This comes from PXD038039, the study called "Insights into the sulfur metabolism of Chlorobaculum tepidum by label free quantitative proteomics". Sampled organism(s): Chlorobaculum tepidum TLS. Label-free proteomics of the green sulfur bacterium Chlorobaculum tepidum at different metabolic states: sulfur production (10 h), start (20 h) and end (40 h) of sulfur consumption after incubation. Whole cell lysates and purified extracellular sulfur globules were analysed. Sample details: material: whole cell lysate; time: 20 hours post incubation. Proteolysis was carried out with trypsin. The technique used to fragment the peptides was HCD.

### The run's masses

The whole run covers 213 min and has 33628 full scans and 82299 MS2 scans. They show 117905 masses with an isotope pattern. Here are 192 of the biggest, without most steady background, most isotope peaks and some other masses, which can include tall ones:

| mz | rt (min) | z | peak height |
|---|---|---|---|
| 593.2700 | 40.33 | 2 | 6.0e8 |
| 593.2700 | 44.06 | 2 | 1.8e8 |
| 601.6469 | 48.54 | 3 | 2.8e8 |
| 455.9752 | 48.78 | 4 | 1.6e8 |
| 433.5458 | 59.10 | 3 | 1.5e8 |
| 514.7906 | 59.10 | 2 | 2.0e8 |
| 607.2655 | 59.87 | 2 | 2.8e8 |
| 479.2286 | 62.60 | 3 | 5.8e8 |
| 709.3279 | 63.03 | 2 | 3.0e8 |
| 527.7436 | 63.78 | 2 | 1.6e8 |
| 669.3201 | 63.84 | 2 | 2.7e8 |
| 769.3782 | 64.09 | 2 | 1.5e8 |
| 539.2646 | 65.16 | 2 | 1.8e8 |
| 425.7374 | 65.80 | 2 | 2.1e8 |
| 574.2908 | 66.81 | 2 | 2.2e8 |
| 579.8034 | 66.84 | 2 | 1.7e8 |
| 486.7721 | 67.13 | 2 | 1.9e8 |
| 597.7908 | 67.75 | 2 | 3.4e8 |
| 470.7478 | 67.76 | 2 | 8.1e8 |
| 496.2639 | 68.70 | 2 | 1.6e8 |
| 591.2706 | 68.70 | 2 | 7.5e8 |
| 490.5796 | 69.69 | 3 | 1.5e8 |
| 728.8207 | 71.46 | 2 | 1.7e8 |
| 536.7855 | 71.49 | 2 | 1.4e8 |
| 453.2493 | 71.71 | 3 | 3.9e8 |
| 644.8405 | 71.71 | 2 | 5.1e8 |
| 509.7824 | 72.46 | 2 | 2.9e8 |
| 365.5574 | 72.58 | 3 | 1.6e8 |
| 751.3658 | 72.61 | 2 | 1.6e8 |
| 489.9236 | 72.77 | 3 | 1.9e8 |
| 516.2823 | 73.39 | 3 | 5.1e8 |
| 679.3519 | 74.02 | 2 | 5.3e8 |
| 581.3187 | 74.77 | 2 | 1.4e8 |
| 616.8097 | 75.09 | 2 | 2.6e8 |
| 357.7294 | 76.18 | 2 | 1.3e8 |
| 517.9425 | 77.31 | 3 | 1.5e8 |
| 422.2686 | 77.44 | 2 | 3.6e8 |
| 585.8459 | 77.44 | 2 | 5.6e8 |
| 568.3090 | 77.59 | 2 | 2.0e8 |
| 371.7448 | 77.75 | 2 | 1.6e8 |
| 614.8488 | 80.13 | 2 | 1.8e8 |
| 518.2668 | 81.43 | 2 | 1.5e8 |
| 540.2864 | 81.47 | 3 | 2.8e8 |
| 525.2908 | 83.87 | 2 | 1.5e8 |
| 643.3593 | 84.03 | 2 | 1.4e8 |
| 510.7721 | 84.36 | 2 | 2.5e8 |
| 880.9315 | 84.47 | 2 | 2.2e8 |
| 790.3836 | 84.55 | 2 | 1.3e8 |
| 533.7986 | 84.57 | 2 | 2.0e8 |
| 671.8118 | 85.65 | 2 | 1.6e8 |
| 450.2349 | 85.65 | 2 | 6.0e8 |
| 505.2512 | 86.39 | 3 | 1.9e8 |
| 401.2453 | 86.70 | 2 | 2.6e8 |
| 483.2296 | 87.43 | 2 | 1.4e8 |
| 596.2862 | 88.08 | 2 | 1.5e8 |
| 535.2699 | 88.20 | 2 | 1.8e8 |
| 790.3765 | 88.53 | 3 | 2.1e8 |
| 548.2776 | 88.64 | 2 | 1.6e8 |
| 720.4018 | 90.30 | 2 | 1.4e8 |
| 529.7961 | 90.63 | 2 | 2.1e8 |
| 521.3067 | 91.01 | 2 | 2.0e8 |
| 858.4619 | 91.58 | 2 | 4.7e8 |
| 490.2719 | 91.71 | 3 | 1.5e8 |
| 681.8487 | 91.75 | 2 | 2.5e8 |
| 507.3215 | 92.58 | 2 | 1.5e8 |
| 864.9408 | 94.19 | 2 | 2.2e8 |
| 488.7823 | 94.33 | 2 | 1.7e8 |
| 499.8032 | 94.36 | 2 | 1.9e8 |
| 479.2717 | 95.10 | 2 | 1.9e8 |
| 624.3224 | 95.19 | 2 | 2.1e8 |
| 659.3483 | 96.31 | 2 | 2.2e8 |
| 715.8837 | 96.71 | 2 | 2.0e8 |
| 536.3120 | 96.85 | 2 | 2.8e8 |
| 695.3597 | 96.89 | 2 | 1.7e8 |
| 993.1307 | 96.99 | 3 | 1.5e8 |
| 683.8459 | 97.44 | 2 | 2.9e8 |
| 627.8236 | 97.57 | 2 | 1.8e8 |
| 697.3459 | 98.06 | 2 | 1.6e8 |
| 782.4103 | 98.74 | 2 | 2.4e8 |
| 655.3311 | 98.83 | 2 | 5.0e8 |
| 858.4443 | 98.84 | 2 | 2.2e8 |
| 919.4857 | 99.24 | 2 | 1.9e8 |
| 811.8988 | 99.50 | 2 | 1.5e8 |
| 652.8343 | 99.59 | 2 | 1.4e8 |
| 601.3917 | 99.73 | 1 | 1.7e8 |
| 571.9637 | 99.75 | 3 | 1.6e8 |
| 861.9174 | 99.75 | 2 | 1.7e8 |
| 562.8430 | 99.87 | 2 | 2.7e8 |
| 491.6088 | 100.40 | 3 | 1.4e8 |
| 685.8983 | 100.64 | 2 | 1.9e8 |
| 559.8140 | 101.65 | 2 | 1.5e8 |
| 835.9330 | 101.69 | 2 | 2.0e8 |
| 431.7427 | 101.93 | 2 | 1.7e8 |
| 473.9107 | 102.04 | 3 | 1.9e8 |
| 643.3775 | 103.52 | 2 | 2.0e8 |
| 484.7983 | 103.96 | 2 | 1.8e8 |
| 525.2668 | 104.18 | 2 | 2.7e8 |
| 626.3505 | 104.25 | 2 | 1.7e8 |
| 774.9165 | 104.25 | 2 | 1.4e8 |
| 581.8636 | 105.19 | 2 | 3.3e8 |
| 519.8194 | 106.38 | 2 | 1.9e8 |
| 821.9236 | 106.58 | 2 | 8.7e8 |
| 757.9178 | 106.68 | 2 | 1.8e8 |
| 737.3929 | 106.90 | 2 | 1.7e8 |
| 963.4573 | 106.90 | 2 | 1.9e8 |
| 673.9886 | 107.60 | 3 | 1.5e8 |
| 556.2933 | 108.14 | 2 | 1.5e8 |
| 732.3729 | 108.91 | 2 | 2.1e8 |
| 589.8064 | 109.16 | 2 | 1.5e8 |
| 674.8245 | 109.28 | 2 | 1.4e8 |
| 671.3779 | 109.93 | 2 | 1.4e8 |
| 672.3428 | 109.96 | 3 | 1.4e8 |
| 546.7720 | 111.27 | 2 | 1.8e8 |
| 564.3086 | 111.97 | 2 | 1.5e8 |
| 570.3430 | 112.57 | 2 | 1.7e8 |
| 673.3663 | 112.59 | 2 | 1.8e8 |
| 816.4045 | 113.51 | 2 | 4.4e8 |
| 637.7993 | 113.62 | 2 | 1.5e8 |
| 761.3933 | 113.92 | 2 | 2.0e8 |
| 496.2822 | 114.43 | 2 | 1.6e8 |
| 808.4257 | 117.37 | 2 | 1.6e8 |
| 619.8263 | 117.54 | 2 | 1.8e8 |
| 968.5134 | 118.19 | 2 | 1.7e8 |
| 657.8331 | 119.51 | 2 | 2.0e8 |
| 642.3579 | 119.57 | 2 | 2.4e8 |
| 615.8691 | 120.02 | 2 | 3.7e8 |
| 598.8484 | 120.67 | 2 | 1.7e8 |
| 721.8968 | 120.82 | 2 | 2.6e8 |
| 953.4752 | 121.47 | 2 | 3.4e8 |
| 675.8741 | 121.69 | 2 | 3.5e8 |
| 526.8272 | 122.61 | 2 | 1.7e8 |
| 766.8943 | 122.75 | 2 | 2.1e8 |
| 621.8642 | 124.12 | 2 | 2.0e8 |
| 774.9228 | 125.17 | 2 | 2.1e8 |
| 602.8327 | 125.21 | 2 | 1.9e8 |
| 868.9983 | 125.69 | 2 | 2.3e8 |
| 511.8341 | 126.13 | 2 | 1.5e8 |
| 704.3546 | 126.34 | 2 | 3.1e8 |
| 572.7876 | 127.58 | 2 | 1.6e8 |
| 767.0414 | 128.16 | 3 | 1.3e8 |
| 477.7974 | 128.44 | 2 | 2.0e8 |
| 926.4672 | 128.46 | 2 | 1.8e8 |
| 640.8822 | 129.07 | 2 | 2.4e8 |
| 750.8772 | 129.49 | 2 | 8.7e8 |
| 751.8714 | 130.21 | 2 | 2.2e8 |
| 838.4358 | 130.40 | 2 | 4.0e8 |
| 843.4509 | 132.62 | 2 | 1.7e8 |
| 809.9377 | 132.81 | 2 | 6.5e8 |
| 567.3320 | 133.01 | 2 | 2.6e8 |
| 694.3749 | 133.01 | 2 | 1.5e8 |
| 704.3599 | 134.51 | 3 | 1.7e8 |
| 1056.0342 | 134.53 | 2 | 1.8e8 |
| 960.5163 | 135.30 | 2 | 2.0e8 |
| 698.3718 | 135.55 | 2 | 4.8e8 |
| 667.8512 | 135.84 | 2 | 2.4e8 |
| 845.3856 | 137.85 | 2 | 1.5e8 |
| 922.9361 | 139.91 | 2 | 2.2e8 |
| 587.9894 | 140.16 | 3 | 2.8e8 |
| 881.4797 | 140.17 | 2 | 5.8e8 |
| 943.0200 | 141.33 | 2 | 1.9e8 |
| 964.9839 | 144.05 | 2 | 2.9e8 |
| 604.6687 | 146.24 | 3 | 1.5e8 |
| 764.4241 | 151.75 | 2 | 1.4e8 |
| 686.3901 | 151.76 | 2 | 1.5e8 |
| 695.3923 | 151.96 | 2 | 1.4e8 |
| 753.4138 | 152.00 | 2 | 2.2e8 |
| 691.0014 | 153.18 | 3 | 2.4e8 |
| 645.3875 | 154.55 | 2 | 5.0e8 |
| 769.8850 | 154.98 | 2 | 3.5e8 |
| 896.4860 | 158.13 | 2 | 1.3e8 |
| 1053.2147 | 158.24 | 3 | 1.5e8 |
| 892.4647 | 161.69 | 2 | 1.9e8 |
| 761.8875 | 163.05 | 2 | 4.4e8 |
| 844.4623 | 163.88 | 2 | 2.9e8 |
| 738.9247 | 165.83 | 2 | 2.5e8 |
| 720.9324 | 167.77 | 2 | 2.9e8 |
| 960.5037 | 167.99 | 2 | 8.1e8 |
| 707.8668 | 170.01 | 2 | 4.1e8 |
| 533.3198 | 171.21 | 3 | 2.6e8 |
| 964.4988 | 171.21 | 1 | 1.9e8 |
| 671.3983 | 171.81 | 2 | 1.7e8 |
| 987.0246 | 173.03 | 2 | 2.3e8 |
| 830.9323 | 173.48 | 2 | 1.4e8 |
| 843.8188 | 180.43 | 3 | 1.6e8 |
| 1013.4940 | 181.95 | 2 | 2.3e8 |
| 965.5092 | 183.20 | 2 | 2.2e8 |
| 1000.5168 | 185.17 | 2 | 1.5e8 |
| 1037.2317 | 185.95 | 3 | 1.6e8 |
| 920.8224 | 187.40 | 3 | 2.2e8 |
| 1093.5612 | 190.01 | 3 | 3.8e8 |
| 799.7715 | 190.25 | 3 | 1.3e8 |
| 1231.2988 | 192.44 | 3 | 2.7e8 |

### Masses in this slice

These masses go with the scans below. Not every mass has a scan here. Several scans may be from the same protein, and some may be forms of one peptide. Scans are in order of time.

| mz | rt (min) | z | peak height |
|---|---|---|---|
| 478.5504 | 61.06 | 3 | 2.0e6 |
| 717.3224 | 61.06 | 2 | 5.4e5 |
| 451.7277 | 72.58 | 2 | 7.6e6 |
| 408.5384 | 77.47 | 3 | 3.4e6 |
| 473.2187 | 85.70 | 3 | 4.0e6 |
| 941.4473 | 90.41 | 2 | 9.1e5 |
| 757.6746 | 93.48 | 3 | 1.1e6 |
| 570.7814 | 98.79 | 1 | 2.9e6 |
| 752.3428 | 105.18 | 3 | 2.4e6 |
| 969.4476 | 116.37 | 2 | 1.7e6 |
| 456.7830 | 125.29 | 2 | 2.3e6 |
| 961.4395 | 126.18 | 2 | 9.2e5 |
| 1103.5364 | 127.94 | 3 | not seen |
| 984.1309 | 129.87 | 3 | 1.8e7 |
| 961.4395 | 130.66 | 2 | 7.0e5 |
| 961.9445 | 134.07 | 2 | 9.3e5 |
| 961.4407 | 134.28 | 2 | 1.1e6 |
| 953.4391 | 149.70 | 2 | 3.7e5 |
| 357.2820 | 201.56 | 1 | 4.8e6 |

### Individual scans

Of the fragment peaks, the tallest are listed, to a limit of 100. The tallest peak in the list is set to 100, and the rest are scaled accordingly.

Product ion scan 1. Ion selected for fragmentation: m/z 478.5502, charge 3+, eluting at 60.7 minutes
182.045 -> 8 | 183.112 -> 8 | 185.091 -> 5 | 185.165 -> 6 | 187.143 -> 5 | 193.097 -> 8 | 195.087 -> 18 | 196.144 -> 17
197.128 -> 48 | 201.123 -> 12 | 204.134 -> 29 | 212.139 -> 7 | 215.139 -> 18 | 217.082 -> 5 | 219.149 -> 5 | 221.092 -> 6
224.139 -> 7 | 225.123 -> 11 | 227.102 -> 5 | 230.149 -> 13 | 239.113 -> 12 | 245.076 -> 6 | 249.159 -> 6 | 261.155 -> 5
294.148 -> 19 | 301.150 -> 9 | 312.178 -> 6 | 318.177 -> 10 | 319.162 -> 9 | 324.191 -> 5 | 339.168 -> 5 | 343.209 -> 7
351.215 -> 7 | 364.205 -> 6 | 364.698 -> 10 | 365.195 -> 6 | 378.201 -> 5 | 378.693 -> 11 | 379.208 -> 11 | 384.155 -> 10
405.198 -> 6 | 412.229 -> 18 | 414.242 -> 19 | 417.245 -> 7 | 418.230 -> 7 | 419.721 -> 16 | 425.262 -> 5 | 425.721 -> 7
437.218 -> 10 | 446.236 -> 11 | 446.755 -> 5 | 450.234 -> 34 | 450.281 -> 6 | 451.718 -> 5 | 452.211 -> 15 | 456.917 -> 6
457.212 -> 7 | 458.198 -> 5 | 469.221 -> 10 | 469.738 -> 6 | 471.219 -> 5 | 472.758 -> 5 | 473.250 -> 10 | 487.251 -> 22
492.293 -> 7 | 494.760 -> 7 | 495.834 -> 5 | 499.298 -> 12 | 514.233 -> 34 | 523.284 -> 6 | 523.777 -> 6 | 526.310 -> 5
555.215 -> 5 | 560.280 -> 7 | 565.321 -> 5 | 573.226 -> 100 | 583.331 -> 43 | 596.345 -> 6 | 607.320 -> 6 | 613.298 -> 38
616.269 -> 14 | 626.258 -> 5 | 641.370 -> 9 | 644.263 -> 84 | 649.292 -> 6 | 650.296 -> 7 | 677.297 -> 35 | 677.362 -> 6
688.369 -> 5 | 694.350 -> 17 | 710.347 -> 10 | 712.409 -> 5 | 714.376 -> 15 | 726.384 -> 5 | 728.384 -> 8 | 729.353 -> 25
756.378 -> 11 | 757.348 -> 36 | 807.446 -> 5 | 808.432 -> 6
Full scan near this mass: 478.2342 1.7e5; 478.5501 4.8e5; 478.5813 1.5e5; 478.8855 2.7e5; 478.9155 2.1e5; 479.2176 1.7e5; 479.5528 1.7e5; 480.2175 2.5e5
Ions assigned: 221.092 b4-NH3++; 230.149 y2-CH4SO; 294.148 y2; 384.155 internal-YGY; 450.234 y4-CH4SO; 457.212 y3; 458.198 b4; 514.233 y4; 555.215 b5-H2O; 573.226 b5; 613.298 y5-CH4SO; 616.269 a6; 626.258 b6-H2O; 644.263 b6; 677.297 y5; 726.384 y6-CH4SO; 729.353 a7; 757.348 b7
Top hit: GRDEDALYGYM(ox)K
Estimated probability: 99%
Source protein: magnesium chelatase (CT1955, H2VFJ5)

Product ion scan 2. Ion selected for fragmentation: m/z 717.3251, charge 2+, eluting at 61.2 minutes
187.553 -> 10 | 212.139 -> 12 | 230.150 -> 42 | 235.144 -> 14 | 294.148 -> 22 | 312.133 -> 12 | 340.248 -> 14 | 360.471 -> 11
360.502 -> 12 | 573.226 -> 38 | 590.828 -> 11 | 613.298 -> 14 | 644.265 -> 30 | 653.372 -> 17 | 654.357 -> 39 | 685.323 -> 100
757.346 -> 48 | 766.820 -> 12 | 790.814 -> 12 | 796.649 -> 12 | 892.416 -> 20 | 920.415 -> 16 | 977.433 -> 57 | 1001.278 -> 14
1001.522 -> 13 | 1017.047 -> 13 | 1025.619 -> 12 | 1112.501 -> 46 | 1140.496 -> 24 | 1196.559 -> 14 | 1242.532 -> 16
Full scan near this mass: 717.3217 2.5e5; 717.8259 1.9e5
Same neutral mass as scan 1, in a different charge state. Recurring here: that scan's b5, b6, b7 and y2.
Ions assigned: 230.150 y2-CH4SO; 294.148 y2; 312.133 b3-NH3; 573.226 b5; 613.298 y5-CH4SO; 644.265 b6; 685.323 p-CH4SO++; 757.346 b7; 892.416 a8; 920.415 b8; 977.433 b9; 1112.501 a10; 1140.496 b10
Top hit: GRDEDALYGYM(ox)K
Estimated probability: 99%
Source protein: magnesium chelatase (CT1955, H2VFJ5)

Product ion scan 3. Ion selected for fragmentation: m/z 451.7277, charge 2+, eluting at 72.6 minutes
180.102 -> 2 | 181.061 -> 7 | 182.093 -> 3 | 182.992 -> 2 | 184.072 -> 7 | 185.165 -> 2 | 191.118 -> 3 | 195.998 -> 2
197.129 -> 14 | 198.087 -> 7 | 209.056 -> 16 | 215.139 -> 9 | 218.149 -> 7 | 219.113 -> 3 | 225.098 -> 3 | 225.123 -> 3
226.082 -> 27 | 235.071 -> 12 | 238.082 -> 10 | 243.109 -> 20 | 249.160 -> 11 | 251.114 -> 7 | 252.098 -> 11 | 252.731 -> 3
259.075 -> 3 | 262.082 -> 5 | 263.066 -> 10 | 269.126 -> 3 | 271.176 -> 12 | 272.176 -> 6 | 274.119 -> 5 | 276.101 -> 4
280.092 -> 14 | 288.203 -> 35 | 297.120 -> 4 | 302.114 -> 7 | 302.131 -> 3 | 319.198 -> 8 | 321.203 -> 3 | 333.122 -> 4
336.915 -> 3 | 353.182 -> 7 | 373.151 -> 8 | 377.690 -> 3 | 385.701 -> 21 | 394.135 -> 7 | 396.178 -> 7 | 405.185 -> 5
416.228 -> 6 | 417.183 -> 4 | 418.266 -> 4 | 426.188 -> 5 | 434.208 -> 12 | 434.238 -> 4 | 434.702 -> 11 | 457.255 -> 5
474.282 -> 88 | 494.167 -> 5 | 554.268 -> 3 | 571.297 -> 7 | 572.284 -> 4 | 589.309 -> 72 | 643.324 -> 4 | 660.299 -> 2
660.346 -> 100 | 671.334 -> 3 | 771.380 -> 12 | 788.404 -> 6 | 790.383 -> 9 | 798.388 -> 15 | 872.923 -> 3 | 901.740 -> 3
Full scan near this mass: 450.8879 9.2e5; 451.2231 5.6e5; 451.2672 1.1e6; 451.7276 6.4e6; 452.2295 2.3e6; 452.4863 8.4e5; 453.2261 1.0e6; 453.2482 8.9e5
Ions assigned: 225.098 b2-H2O; 226.082 b2-NH3; 243.109 b2; 271.176 y2-NH3; 274.119 internal-DW-CO; 288.203 y2; 297.120 b3-NH3; 302.114 internal-DW; 373.151 internal-ADW; 385.701 y6-H2O++; 457.255 y3-NH3; 474.282 y3; 571.297 y4-H2O; 572.284 y4-NH3; 589.309 y4; 643.324 y5-NH3; 660.346 y5; 771.380 y6-NH3; 788.404 y6
Top hit: NQADWLR
Estimated probability: 99%
Source protein: magnesium chelatase (CT1955, H2VFJ5)

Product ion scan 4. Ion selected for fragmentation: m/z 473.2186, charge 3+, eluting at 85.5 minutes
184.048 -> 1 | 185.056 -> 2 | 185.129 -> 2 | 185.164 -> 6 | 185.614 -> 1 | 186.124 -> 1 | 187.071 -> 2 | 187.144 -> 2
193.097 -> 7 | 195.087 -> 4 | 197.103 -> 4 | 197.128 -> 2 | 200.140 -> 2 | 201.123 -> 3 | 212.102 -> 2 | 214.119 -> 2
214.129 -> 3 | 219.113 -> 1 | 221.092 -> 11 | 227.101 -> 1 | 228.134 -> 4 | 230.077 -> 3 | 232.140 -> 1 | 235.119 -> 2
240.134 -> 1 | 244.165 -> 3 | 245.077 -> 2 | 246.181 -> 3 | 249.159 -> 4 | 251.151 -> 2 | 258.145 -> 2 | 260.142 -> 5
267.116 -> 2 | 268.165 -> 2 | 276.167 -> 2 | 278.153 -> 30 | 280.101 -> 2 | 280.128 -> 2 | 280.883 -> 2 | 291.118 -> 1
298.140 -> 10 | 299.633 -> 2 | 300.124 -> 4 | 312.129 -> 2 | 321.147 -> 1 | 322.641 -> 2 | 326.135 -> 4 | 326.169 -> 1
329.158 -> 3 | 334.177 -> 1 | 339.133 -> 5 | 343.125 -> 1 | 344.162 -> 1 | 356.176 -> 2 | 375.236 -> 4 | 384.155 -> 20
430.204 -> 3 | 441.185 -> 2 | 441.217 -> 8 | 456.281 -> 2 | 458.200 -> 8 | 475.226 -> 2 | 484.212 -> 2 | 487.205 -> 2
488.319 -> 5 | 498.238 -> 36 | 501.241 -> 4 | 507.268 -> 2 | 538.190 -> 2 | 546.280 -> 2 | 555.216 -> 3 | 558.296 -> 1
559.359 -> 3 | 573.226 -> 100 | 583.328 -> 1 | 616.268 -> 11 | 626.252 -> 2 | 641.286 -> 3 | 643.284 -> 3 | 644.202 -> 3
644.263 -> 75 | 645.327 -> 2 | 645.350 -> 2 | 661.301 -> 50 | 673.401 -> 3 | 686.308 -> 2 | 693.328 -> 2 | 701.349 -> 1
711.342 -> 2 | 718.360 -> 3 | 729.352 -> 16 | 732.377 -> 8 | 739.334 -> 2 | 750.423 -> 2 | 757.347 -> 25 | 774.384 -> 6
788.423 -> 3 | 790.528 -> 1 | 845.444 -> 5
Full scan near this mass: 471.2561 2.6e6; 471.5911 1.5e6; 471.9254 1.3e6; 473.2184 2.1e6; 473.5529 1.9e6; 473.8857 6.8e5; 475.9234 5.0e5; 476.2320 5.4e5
Compared with scan 1, this peptide measures about 15.99 Da lighter. Recurring here: scan 1's b4, b5, b6 and b7. Shifted by that mass: that scan's y2 to 278.153, y3 to 441.217, y4 to 498.238, y5 to 661.301.
Ions assigned: 185.129 internal-AL; 187.071 internal-DA; 197.103 b2-NH3; 214.129 b2; 221.092 b4-NH3++; 245.077 internal-DE; 260.142 y2-H2O; 278.153 y2; 312.129 b3-NH3; 329.158 b3; 334.177 internal-LYG; 384.155 internal-YGY; 430.204 a4; 441.217 y3; 458.200 b4; 498.238 y4; 555.216 b5-H2O; 573.226 b5; 616.268 a6; 626.252 b6-H2O; 644.263 b6; 661.301 y5; 729.352 a7; 739.334 b7-H2O; 757.347 b7; 774.384 y6
Top hit: GRDEDALYGYMK
Estimated probability: 99%
Source protein: magnesium chelatase (CT1955, H2VFJ5)

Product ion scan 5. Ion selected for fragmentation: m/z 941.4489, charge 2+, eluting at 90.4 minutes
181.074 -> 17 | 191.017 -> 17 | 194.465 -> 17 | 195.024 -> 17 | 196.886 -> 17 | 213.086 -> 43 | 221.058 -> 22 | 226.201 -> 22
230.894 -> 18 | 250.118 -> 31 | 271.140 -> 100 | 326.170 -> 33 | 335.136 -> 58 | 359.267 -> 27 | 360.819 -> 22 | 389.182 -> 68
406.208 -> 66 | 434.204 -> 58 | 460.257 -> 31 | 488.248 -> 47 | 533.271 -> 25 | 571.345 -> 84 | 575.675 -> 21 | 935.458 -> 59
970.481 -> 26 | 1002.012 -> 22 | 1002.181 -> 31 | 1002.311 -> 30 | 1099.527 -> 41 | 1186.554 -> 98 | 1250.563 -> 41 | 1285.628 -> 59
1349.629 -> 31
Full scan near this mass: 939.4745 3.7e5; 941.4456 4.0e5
Ions assigned: 271.140 b3; 326.170 internal-PDI; 335.136 internal-GNY; 359.267 y3; 406.208 a4; 434.204 b4; 533.271 b5; 571.345 y5; 970.481 y10-CH4SO; 1099.527 y11-CH4SO; 1186.554 y12-CH4SO; 1250.563 y12; 1285.628 y13-CH4SO; 1349.629 y13
Top hit: VGNYVVSEDGSGM(ox)PDIVK
Estimated probability: 90%
Source protein: magnesium chelatase (CT1955, H2VFJ5)

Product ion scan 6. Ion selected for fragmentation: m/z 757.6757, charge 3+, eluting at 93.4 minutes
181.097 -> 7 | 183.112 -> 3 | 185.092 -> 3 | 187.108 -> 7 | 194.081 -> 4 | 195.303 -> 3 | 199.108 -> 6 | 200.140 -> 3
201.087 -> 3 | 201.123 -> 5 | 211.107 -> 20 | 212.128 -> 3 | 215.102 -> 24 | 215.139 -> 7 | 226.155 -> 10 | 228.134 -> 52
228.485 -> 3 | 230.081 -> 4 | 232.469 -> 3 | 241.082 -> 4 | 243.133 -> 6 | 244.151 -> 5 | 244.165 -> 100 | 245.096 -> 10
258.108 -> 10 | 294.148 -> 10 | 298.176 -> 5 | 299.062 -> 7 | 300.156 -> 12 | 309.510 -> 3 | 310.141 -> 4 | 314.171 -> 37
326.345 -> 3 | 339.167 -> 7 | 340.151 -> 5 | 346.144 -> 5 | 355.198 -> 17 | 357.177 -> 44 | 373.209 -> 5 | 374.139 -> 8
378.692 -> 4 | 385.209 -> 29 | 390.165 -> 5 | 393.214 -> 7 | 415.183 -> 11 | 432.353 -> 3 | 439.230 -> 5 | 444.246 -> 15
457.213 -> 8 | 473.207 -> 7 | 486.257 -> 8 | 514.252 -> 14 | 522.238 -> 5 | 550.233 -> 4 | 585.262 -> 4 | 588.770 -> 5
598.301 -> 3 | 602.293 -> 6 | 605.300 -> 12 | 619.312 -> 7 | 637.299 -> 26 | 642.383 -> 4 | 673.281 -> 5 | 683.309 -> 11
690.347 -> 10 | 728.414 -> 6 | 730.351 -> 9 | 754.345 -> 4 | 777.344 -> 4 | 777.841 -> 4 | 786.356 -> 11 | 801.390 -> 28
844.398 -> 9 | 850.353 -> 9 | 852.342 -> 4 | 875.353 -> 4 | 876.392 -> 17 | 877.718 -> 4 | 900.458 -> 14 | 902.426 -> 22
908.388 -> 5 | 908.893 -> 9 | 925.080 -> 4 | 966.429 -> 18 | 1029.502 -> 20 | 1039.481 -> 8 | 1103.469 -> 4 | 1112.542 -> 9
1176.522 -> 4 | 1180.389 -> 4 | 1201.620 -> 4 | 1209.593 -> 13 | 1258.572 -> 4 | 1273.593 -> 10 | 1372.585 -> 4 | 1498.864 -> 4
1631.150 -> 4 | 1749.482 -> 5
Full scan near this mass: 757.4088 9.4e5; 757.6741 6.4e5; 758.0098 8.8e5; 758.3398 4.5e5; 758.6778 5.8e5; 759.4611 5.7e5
Ions assigned: 200.140 a2; 211.107 b2-NH3; 228.134 b2; 294.148 y2; 298.176 internal-VPT; 339.167 b3-H2O; 340.151 b3-NH3; 346.144 internal-PTM(ox); 357.177 b3; 390.165 internal-PEY; 393.214 y3-CH4SO; 457.213 y3; 550.233 internal-PTM(ox)GF; 619.312 y5-CH4SO; 673.281 internal-PDAPEY; 683.309 y5; 690.347 y6-CH4SO; 754.345 y6; 786.356 b14-NH3++; 801.390 b7; 852.342 y7-NH3; 876.392 y15-CH4SO++; 902.426 y8-CH4SO; 908.388 y15++; 908.893 y15++ iso1; 966.429 y8; 1039.481 y9-CH4SO; 1103.469 y9
Top hit: VQEVPTM(ox)GFYHPDAPEYM(ox)K
Estimated probability: 99%
Source protein: magnesium chelatase (CT1955, H2VFJ5)
Likely co-fragmented peptide: IEPM(ox)EVAQYYTR (2+, m/z 758.36): 243.133 b2; 439.230 y3; 602.293 y4; 730.351 y5; 900.458 y7; 1029.502 y8; 1273.593 y10

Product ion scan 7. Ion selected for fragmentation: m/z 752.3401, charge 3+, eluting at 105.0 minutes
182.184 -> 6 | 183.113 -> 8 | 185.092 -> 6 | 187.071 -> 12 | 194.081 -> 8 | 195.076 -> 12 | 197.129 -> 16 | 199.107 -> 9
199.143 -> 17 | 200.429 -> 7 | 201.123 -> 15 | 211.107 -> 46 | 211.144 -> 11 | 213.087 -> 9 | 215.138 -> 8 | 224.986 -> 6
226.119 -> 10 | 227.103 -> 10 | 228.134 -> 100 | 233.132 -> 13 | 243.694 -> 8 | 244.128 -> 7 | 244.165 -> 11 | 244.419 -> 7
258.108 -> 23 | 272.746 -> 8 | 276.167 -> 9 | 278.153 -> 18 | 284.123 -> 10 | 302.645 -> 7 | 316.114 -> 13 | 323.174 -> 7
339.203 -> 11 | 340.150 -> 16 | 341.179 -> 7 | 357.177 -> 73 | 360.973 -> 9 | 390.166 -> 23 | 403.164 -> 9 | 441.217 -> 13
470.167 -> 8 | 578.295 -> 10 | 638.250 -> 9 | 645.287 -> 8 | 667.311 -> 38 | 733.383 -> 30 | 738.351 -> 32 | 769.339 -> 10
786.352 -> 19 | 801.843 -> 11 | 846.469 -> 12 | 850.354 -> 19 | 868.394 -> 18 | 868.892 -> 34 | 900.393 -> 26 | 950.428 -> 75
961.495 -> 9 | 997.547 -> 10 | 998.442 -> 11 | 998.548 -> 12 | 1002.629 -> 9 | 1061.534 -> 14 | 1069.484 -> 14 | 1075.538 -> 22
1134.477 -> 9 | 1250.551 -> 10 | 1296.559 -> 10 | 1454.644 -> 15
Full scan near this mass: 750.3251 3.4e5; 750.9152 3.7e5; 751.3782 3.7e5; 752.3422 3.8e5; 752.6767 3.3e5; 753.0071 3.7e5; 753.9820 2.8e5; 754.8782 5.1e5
Against scan 6, this peptide measures about 16.01 Da lighter. Shared peaks include scan 6's b2 and b3. Shifted by that mass, divided by the ion's charge: scan 6's y3 to 441.217, y5 to 667.311, y6 to 738.351, y8 to 950.428, y15++ to 900.393.
Ions assigned: 185.092 internal-PD-CO; 187.071 internal-DA; 197.129 internal-VP; 199.107 internal-PT; 211.107 b2-NH3; 213.087 internal-PD; 227.103 internal-PE; 228.134 b2; 258.108 internal-QE; 278.153 y2; 284.123 internal-PDA; 340.150 b3-NH3; 357.177 b3; 390.166 internal-PEY; 403.164 internal-PTM(ox)G; 441.217 y3; 667.311 y5; 738.351 y6; 786.352 b14-NH3++; 868.394 y15-CH4SO++; 868.892 y15-CH4SO++ iso1; 900.393 y15++; 950.428 y8; 1069.484 y9-H2O; 1250.551 y10; 1454.644 y12
Top hit: VQEVPTM(ox)GFYHPDAPEYMK
Estimated probability: 99%
Source protein: magnesium chelatase (CT1955, H2VFJ5)

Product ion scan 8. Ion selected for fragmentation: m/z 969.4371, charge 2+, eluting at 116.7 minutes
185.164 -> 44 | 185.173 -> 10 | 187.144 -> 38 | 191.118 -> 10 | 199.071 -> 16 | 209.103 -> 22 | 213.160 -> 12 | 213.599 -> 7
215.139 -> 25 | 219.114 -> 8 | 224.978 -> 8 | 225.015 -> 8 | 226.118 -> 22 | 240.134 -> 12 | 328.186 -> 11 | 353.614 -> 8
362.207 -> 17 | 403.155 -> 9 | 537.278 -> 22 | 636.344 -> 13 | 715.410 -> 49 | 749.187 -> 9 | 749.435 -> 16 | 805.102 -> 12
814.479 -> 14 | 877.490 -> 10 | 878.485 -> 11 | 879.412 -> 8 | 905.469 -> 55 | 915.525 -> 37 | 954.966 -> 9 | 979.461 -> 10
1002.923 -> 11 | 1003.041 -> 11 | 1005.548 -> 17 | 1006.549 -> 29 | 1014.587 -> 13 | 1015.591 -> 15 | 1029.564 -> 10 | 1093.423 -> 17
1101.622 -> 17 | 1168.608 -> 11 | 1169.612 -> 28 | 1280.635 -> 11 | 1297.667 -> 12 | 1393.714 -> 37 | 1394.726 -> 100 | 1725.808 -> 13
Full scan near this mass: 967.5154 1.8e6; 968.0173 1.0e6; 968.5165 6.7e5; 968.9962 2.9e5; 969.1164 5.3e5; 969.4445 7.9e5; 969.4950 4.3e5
Ions assigned: 187.144 a2; 215.139 b2; 362.207 b3; 979.461 y8
Top hit: TIFAYESM(ox)PEVM(ox)QMTK
Estimated probability: 30%
Other candidates: TIFAYESM(ox)PEVMQM(ox)TK (prob. 30%)
The fragments leave the site open.
Source protein: magnesium chelatase (CT1955, H2VFJ5), if the peptide is right
Likely co-fragmented peptide: LVDTDPQYQQLVQYAR (2+, m/z 968.99): 213.160 b2; 328.186 b3; 537.278 y4; 636.344 y5; 749.435 y6; 877.490 y7; 1005.548 y8; 1168.608 y9; 1393.714 y11

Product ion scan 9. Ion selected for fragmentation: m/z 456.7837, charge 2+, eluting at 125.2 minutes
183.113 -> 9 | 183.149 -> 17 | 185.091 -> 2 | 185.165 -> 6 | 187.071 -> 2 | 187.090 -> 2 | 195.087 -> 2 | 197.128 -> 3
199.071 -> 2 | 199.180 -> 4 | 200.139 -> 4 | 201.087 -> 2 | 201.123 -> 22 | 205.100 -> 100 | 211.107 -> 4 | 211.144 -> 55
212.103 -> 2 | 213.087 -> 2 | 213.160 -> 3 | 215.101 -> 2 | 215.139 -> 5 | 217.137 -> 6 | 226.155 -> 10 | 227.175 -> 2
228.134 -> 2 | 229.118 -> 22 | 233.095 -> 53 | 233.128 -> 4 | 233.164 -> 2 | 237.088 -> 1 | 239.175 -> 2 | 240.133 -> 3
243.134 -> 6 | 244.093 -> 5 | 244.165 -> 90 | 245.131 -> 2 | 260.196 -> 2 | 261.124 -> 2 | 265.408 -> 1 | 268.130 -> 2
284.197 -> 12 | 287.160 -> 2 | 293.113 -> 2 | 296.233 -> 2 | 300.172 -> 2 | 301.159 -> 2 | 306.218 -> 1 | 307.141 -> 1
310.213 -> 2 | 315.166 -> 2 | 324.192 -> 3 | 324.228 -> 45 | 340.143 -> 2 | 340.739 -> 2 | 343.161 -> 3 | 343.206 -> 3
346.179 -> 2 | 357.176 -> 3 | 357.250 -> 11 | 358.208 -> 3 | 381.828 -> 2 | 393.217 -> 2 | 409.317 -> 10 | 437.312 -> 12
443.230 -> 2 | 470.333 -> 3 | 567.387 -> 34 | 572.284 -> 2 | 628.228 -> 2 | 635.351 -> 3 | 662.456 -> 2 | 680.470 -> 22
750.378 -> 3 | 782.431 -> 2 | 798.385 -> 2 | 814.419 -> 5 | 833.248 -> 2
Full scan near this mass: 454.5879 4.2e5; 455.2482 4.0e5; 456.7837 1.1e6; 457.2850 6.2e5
Ions assigned: 183.149 internal-LP-CO; 199.180 internal-LI-CO; 205.100 a2; 211.144 internal-LP; 217.137 internal-ML-CO; 226.155 y2-H2O; 227.175 internal-LI; 233.095 b2; 244.165 y2; 245.131 internal-ML; 284.197 y5++; 324.228 internal-LPL; 340.739 y6++; 346.179 b3; 357.250 y3; 437.312 internal-LPLI; 443.230 b4; 470.333 y4; 567.387 y5; 680.470 y6
Top hit: TMLPLIPK
Estimated probability: 99%
Source protein: magnesium chelatase (CT1955, H2VFJ5)

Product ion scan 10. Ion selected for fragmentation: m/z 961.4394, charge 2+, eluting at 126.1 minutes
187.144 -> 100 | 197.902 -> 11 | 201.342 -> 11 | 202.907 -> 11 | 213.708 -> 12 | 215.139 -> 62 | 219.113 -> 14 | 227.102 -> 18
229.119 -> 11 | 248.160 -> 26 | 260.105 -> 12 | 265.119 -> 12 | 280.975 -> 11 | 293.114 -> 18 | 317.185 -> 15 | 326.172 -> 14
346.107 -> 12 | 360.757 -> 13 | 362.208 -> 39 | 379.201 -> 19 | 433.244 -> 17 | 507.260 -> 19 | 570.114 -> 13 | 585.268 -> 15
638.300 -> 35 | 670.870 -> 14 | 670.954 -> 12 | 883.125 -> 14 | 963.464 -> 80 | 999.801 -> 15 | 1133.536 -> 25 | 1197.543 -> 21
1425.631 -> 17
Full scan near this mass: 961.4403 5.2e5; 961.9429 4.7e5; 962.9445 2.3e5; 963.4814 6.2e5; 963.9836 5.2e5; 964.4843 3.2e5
Ions assigned: 187.144 a2; 215.139 b2; 219.113 internal-FA; 227.102 internal-PE; 229.119 internal-EV; 248.160 y2; 260.105 internal-MQ; 265.119 internal-YE-CO; 293.114 internal-YE; 326.172 internal-PEV; 362.208 b3; 379.201 y3; 433.244 b4; 507.260 y4; 585.268 internal-PEVMQ; 638.300 y5; 963.464 y8; 1133.536 y10-CH4SO; 1197.543 y10; 1425.631 y12-CH4SO
Top hit: TIFAYESM(ox)PEVMQMTK
Estimated probability: 99%
Source protein: magnesium chelatase (CT1955, H2VFJ5)

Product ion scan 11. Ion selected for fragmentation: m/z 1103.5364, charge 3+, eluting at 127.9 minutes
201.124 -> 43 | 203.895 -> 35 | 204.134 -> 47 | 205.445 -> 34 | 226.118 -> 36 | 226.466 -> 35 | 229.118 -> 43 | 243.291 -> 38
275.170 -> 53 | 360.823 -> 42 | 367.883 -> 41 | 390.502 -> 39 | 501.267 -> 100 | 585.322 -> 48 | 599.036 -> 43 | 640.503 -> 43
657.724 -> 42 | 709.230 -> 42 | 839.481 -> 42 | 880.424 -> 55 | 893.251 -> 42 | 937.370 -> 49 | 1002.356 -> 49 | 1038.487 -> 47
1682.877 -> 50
Ions assigned: 201.124 a2; 204.134 y2; 229.118 b2; 275.170 y3; 501.267 y5; 585.322 b5; 880.424 y8
Top hit: EVKDLIGQNAELTQWTDQDLEHQNPEAGK at M+2
Estimated probability: 60%
Source protein: magnesium chelatase (CT1955, H2VFJ5), if the peptide is right

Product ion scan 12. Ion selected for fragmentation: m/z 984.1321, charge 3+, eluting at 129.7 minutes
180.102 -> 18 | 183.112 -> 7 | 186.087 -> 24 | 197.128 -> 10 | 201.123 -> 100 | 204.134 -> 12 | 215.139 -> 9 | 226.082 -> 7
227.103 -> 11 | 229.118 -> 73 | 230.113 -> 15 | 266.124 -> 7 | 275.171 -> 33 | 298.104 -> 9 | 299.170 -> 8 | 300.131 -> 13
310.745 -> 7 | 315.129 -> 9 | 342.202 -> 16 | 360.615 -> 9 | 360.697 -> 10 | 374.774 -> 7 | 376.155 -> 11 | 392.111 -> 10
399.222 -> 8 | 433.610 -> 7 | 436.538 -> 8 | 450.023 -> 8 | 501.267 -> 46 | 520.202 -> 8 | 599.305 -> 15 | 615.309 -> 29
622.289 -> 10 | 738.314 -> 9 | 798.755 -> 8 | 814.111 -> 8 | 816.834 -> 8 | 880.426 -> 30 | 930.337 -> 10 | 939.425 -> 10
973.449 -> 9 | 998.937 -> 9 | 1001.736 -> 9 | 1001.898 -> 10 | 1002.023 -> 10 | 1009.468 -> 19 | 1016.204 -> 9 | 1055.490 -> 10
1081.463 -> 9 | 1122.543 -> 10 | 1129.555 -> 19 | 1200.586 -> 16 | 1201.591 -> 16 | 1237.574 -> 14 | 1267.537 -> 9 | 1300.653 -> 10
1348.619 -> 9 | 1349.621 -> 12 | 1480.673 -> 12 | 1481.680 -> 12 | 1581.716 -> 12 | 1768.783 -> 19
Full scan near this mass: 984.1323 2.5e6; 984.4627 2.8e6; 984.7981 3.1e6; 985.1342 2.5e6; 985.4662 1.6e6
Ions assigned: 186.087 internal-GQ; 197.128 internal-LT-H2O; 201.123 a2; 204.134 y2; 215.139 internal-LT; 227.103 internal-PE; 229.118 b2; 230.113 internal-TQ; 266.124 internal-HQ; 275.171 y3; 299.170 internal-IGQ; 300.131 internal-GQN; 315.129 internal-NAE; 342.202 b3; 399.222 b4; 501.267 y5; 615.309 y6; 880.426 y8; 939.425 y16-H2O++; 998.937 y17++; 1009.468 y9; 1055.490 y18++; 1122.543 y10; 1237.574 y11; 1348.619 y12-NH3; 1349.621 y12-NH3 iso1; 1480.673 y13; 1481.680 y13 iso1; 1581.716 y14
Top hit: DLIGQNAELTQWTDQDLEHQNPEAGK
Estimated probability: 99%
Source protein: magnesium chelatase (CT1955, H2VFJ5)

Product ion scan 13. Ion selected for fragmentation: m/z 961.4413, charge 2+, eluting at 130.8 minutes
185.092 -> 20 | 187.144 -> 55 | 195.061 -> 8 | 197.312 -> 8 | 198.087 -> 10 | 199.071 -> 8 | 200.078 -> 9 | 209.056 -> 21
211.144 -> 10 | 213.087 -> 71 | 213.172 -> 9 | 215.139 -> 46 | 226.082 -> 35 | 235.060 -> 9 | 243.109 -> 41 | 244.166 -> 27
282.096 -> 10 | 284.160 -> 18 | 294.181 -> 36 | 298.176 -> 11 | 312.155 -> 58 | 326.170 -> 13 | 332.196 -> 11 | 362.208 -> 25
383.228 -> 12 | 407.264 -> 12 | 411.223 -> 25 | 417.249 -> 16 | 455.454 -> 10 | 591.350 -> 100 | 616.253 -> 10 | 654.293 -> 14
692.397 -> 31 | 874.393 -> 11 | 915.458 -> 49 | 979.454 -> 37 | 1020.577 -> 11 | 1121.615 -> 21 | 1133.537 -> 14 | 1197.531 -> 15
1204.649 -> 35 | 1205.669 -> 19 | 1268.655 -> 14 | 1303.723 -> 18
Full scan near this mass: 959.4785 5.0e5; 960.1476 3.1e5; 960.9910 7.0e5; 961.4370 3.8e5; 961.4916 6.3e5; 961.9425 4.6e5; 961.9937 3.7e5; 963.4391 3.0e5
Same precursor as scan 10, but 5 min later. A modification may sit on another residue here, which would move the fragments between the two sites. The peaks in common include that scan's b2, b3 and y10.
Ions assigned: 187.144 a2; 215.139 b2; 362.208 b3; 654.293 y5; 915.458 y8-CH4SO; 979.454 y8; 1133.537 y10-CH4SO; 1197.531 y10
Top hit: TIFAYESMPEVMQM(ox)TK
Estimated probability: 55%
Other candidates: TIFAYESMPEVM(ox)QMTK (prob. 35%)
The fragments leave the site open.
Source protein: magnesium chelatase (CT1955, H2VFJ5)
Likely co-fragmented peptide: NQPDVVM(ox)TTNITPSIFK (2+, m/z 960.99): 243.109 b2; 294.181 y2; 407.264 y3; 591.350 y5; 692.397 y6; 1020.577 y9; 1121.615 y10; 1268.655 y11

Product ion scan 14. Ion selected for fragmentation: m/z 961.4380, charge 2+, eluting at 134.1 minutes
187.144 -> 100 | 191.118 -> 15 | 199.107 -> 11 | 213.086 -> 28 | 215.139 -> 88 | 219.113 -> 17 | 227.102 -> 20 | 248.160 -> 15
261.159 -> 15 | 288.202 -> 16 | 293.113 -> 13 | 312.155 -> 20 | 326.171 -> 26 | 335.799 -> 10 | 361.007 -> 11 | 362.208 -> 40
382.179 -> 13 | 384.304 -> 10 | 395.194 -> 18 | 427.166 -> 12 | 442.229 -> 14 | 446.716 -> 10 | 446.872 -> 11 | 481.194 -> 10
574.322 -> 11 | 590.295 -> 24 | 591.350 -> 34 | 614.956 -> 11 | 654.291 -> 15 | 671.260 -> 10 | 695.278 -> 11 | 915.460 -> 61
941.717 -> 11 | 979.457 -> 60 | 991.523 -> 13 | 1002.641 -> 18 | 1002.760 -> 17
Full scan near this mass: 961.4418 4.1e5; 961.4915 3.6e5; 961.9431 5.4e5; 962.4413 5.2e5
The same precursor as scan 10, but 8 min later. A modification may sit on another residue here, which would move the fragments between the two sites. Recurring here: scan 10's b2, b3 and y2.
Ions assigned: 187.144 a2; 191.118 internal-FA-CO; 199.107 internal-PE-CO; 215.139 b2; 219.113 internal-FA; 227.102 internal-PE; 248.160 y2; 261.159 internal-IF; 293.113 internal-YE; 326.171 internal-PEV; 362.208 b3; 395.194 y3; 590.295 y5-CH4SO; 654.291 y5; 915.460 y8-CH4SO; 979.457 y8
Top hit: TIFAYESMPEVMQM(ox)TK
Estimated probability: 75%
Other candidates: TIFAYESMPEVM(ox)QMTK (prob. 15%)
The fragments leave the site open.
Source protein: magnesium chelatase (CT1955, H2VFJ5)

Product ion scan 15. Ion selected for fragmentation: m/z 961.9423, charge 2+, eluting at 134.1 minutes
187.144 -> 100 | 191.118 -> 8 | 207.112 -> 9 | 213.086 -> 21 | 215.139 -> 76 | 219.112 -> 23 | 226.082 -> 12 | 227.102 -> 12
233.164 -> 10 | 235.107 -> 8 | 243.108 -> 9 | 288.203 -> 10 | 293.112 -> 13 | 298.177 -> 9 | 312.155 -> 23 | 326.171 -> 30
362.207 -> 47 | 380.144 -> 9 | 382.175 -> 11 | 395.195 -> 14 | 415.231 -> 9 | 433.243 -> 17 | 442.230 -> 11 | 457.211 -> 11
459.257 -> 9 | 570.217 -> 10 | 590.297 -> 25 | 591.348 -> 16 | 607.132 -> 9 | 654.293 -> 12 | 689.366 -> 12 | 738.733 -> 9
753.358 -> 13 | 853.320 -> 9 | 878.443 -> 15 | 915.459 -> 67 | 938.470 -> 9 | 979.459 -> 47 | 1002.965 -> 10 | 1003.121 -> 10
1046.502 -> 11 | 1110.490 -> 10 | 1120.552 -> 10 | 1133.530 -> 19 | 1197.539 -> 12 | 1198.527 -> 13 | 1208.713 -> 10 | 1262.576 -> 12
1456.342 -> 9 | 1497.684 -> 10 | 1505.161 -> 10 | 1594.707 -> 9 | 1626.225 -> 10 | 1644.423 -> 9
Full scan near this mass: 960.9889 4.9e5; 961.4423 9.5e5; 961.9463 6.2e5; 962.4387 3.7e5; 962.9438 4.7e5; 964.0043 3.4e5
Ions assigned: 187.144 a2; 215.139 b2; 326.171 internal-PEV; 362.207 b3; 380.144 internal-YES; 382.175 internal-FAY; 395.195 y3; 415.231 b4-H2O; 433.243 b4; 457.211 internal-MPEV; 459.257 y4-CH4SO; 590.297 y5-CH4SO; 654.293 y5; 689.366 y6-CH4SO; 753.358 y6; 915.459 y8-CH4SO; 979.459 y8; 1046.502 y9-CH4SO; 1110.490 y9; 1133.530 y10-CH4SO; 1197.539 y10; 1262.576 y11-CH4SO
Top hit: TIFAYESMPEVMQM(ox)TK at M+1
Estimated probability: 95%
Source protein: magnesium chelatase (CT1955, H2VFJ5)

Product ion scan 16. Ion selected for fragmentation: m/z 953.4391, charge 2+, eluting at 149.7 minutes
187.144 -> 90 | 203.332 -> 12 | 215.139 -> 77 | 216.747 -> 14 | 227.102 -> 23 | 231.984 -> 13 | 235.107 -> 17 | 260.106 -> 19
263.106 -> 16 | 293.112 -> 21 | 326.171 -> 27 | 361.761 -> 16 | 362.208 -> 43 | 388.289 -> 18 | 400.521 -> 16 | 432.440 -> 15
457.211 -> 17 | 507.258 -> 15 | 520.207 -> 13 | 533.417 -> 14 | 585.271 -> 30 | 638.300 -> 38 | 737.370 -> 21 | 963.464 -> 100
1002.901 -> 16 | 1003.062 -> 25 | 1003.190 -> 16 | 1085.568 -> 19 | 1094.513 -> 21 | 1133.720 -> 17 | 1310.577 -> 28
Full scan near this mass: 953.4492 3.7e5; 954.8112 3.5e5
Relative to scan 10, the neutral mass is about 16.00 Da lighter. Shared peaks include that scan's b2, b3, y4, y5 and y8.
Ions assigned: 187.144 a2; 215.139 b2; 227.102 internal-PE; 235.107 internal-AY; 260.106 internal-MQ; 293.112 internal-YE; 326.171 internal-PEV; 362.208 b3; 457.211 internal-MPEV; 507.258 y4; 585.271 internal-PEVMQ; 638.300 y5; 737.370 y6; 963.464 y8; 1094.513 y9; 1310.577 y11
Top hit: TIFAYESMPEVMQMTK
Estimated probability: 99%
Source protein: magnesium chelatase (CT1955, H2VFJ5)

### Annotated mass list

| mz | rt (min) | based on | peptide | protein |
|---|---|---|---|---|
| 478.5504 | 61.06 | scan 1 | GRDEDALYGYM(ox)K | magnesium chelatase (H2VFJ5) |
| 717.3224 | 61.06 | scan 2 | GRDEDALYGYM(ox)K | magnesium chelatase (H2VFJ5) |
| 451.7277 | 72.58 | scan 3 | NQADWLR | magnesium chelatase (H2VFJ5) |
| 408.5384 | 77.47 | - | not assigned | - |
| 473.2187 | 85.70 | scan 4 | GRDEDALYGYMK | magnesium chelatase (H2VFJ5) |
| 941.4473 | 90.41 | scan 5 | VGNYVVSEDGSGM(ox)PDIVK | magnesium chelatase (H2VFJ5) |
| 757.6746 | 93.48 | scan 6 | VQEVPTM(ox)GFYHPDAPEYM(ox)K | magnesium chelatase (H2VFJ5) |
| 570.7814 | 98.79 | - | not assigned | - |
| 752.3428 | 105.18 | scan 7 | VQEVPTM(ox)GFYHPDAPEYMK | magnesium chelatase (H2VFJ5) |
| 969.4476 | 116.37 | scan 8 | TIFAYESM(ox)PEVM(ox)QMTK (only a guess) | magnesium chelatase (H2VFJ5), if the peptide is right |
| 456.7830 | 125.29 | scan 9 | TMLPLIPK | magnesium chelatase (H2VFJ5) |
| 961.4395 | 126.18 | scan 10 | TIFAYESM(ox)PEVMQMTK | magnesium chelatase (H2VFJ5) |
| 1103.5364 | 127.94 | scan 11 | EVKDLIGQNAELTQWTDQDLEHQNPEAGK at M+2 (uncertain) | magnesium chelatase (H2VFJ5), if the peptide is right |
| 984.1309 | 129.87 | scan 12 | DLIGQNAELTQWTDQDLEHQNPEAGK | magnesium chelatase (H2VFJ5) |
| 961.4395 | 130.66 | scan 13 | TIFAYESMPEVMQM(ox)TK (site uncertain) | magnesium chelatase (H2VFJ5) |
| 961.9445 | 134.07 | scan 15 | TIFAYESMPEVMQM(ox)TK at M+1 | magnesium chelatase (H2VFJ5) |
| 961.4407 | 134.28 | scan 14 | TIFAYESMPEVMQM(ox)TK (site uncertain) | magnesium chelatase (H2VFJ5) |
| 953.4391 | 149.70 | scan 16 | TIFAYESMPEVMQMTK | magnesium chelatase (H2VFJ5) |
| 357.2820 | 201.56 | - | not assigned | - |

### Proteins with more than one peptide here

- Scans 1, 2, 3, 4, 5, 6, 7, 9, 10, 12, 13, 14, 15 and 16: 7 peptides of magnesium chelatase (CT1955, H2VFJ5). These scans cover residues 54-79, 96-102, 112-145, 154-165, 172-179 and 223-241 of its 1295 residues. Scans 8 and 11 may belong here too.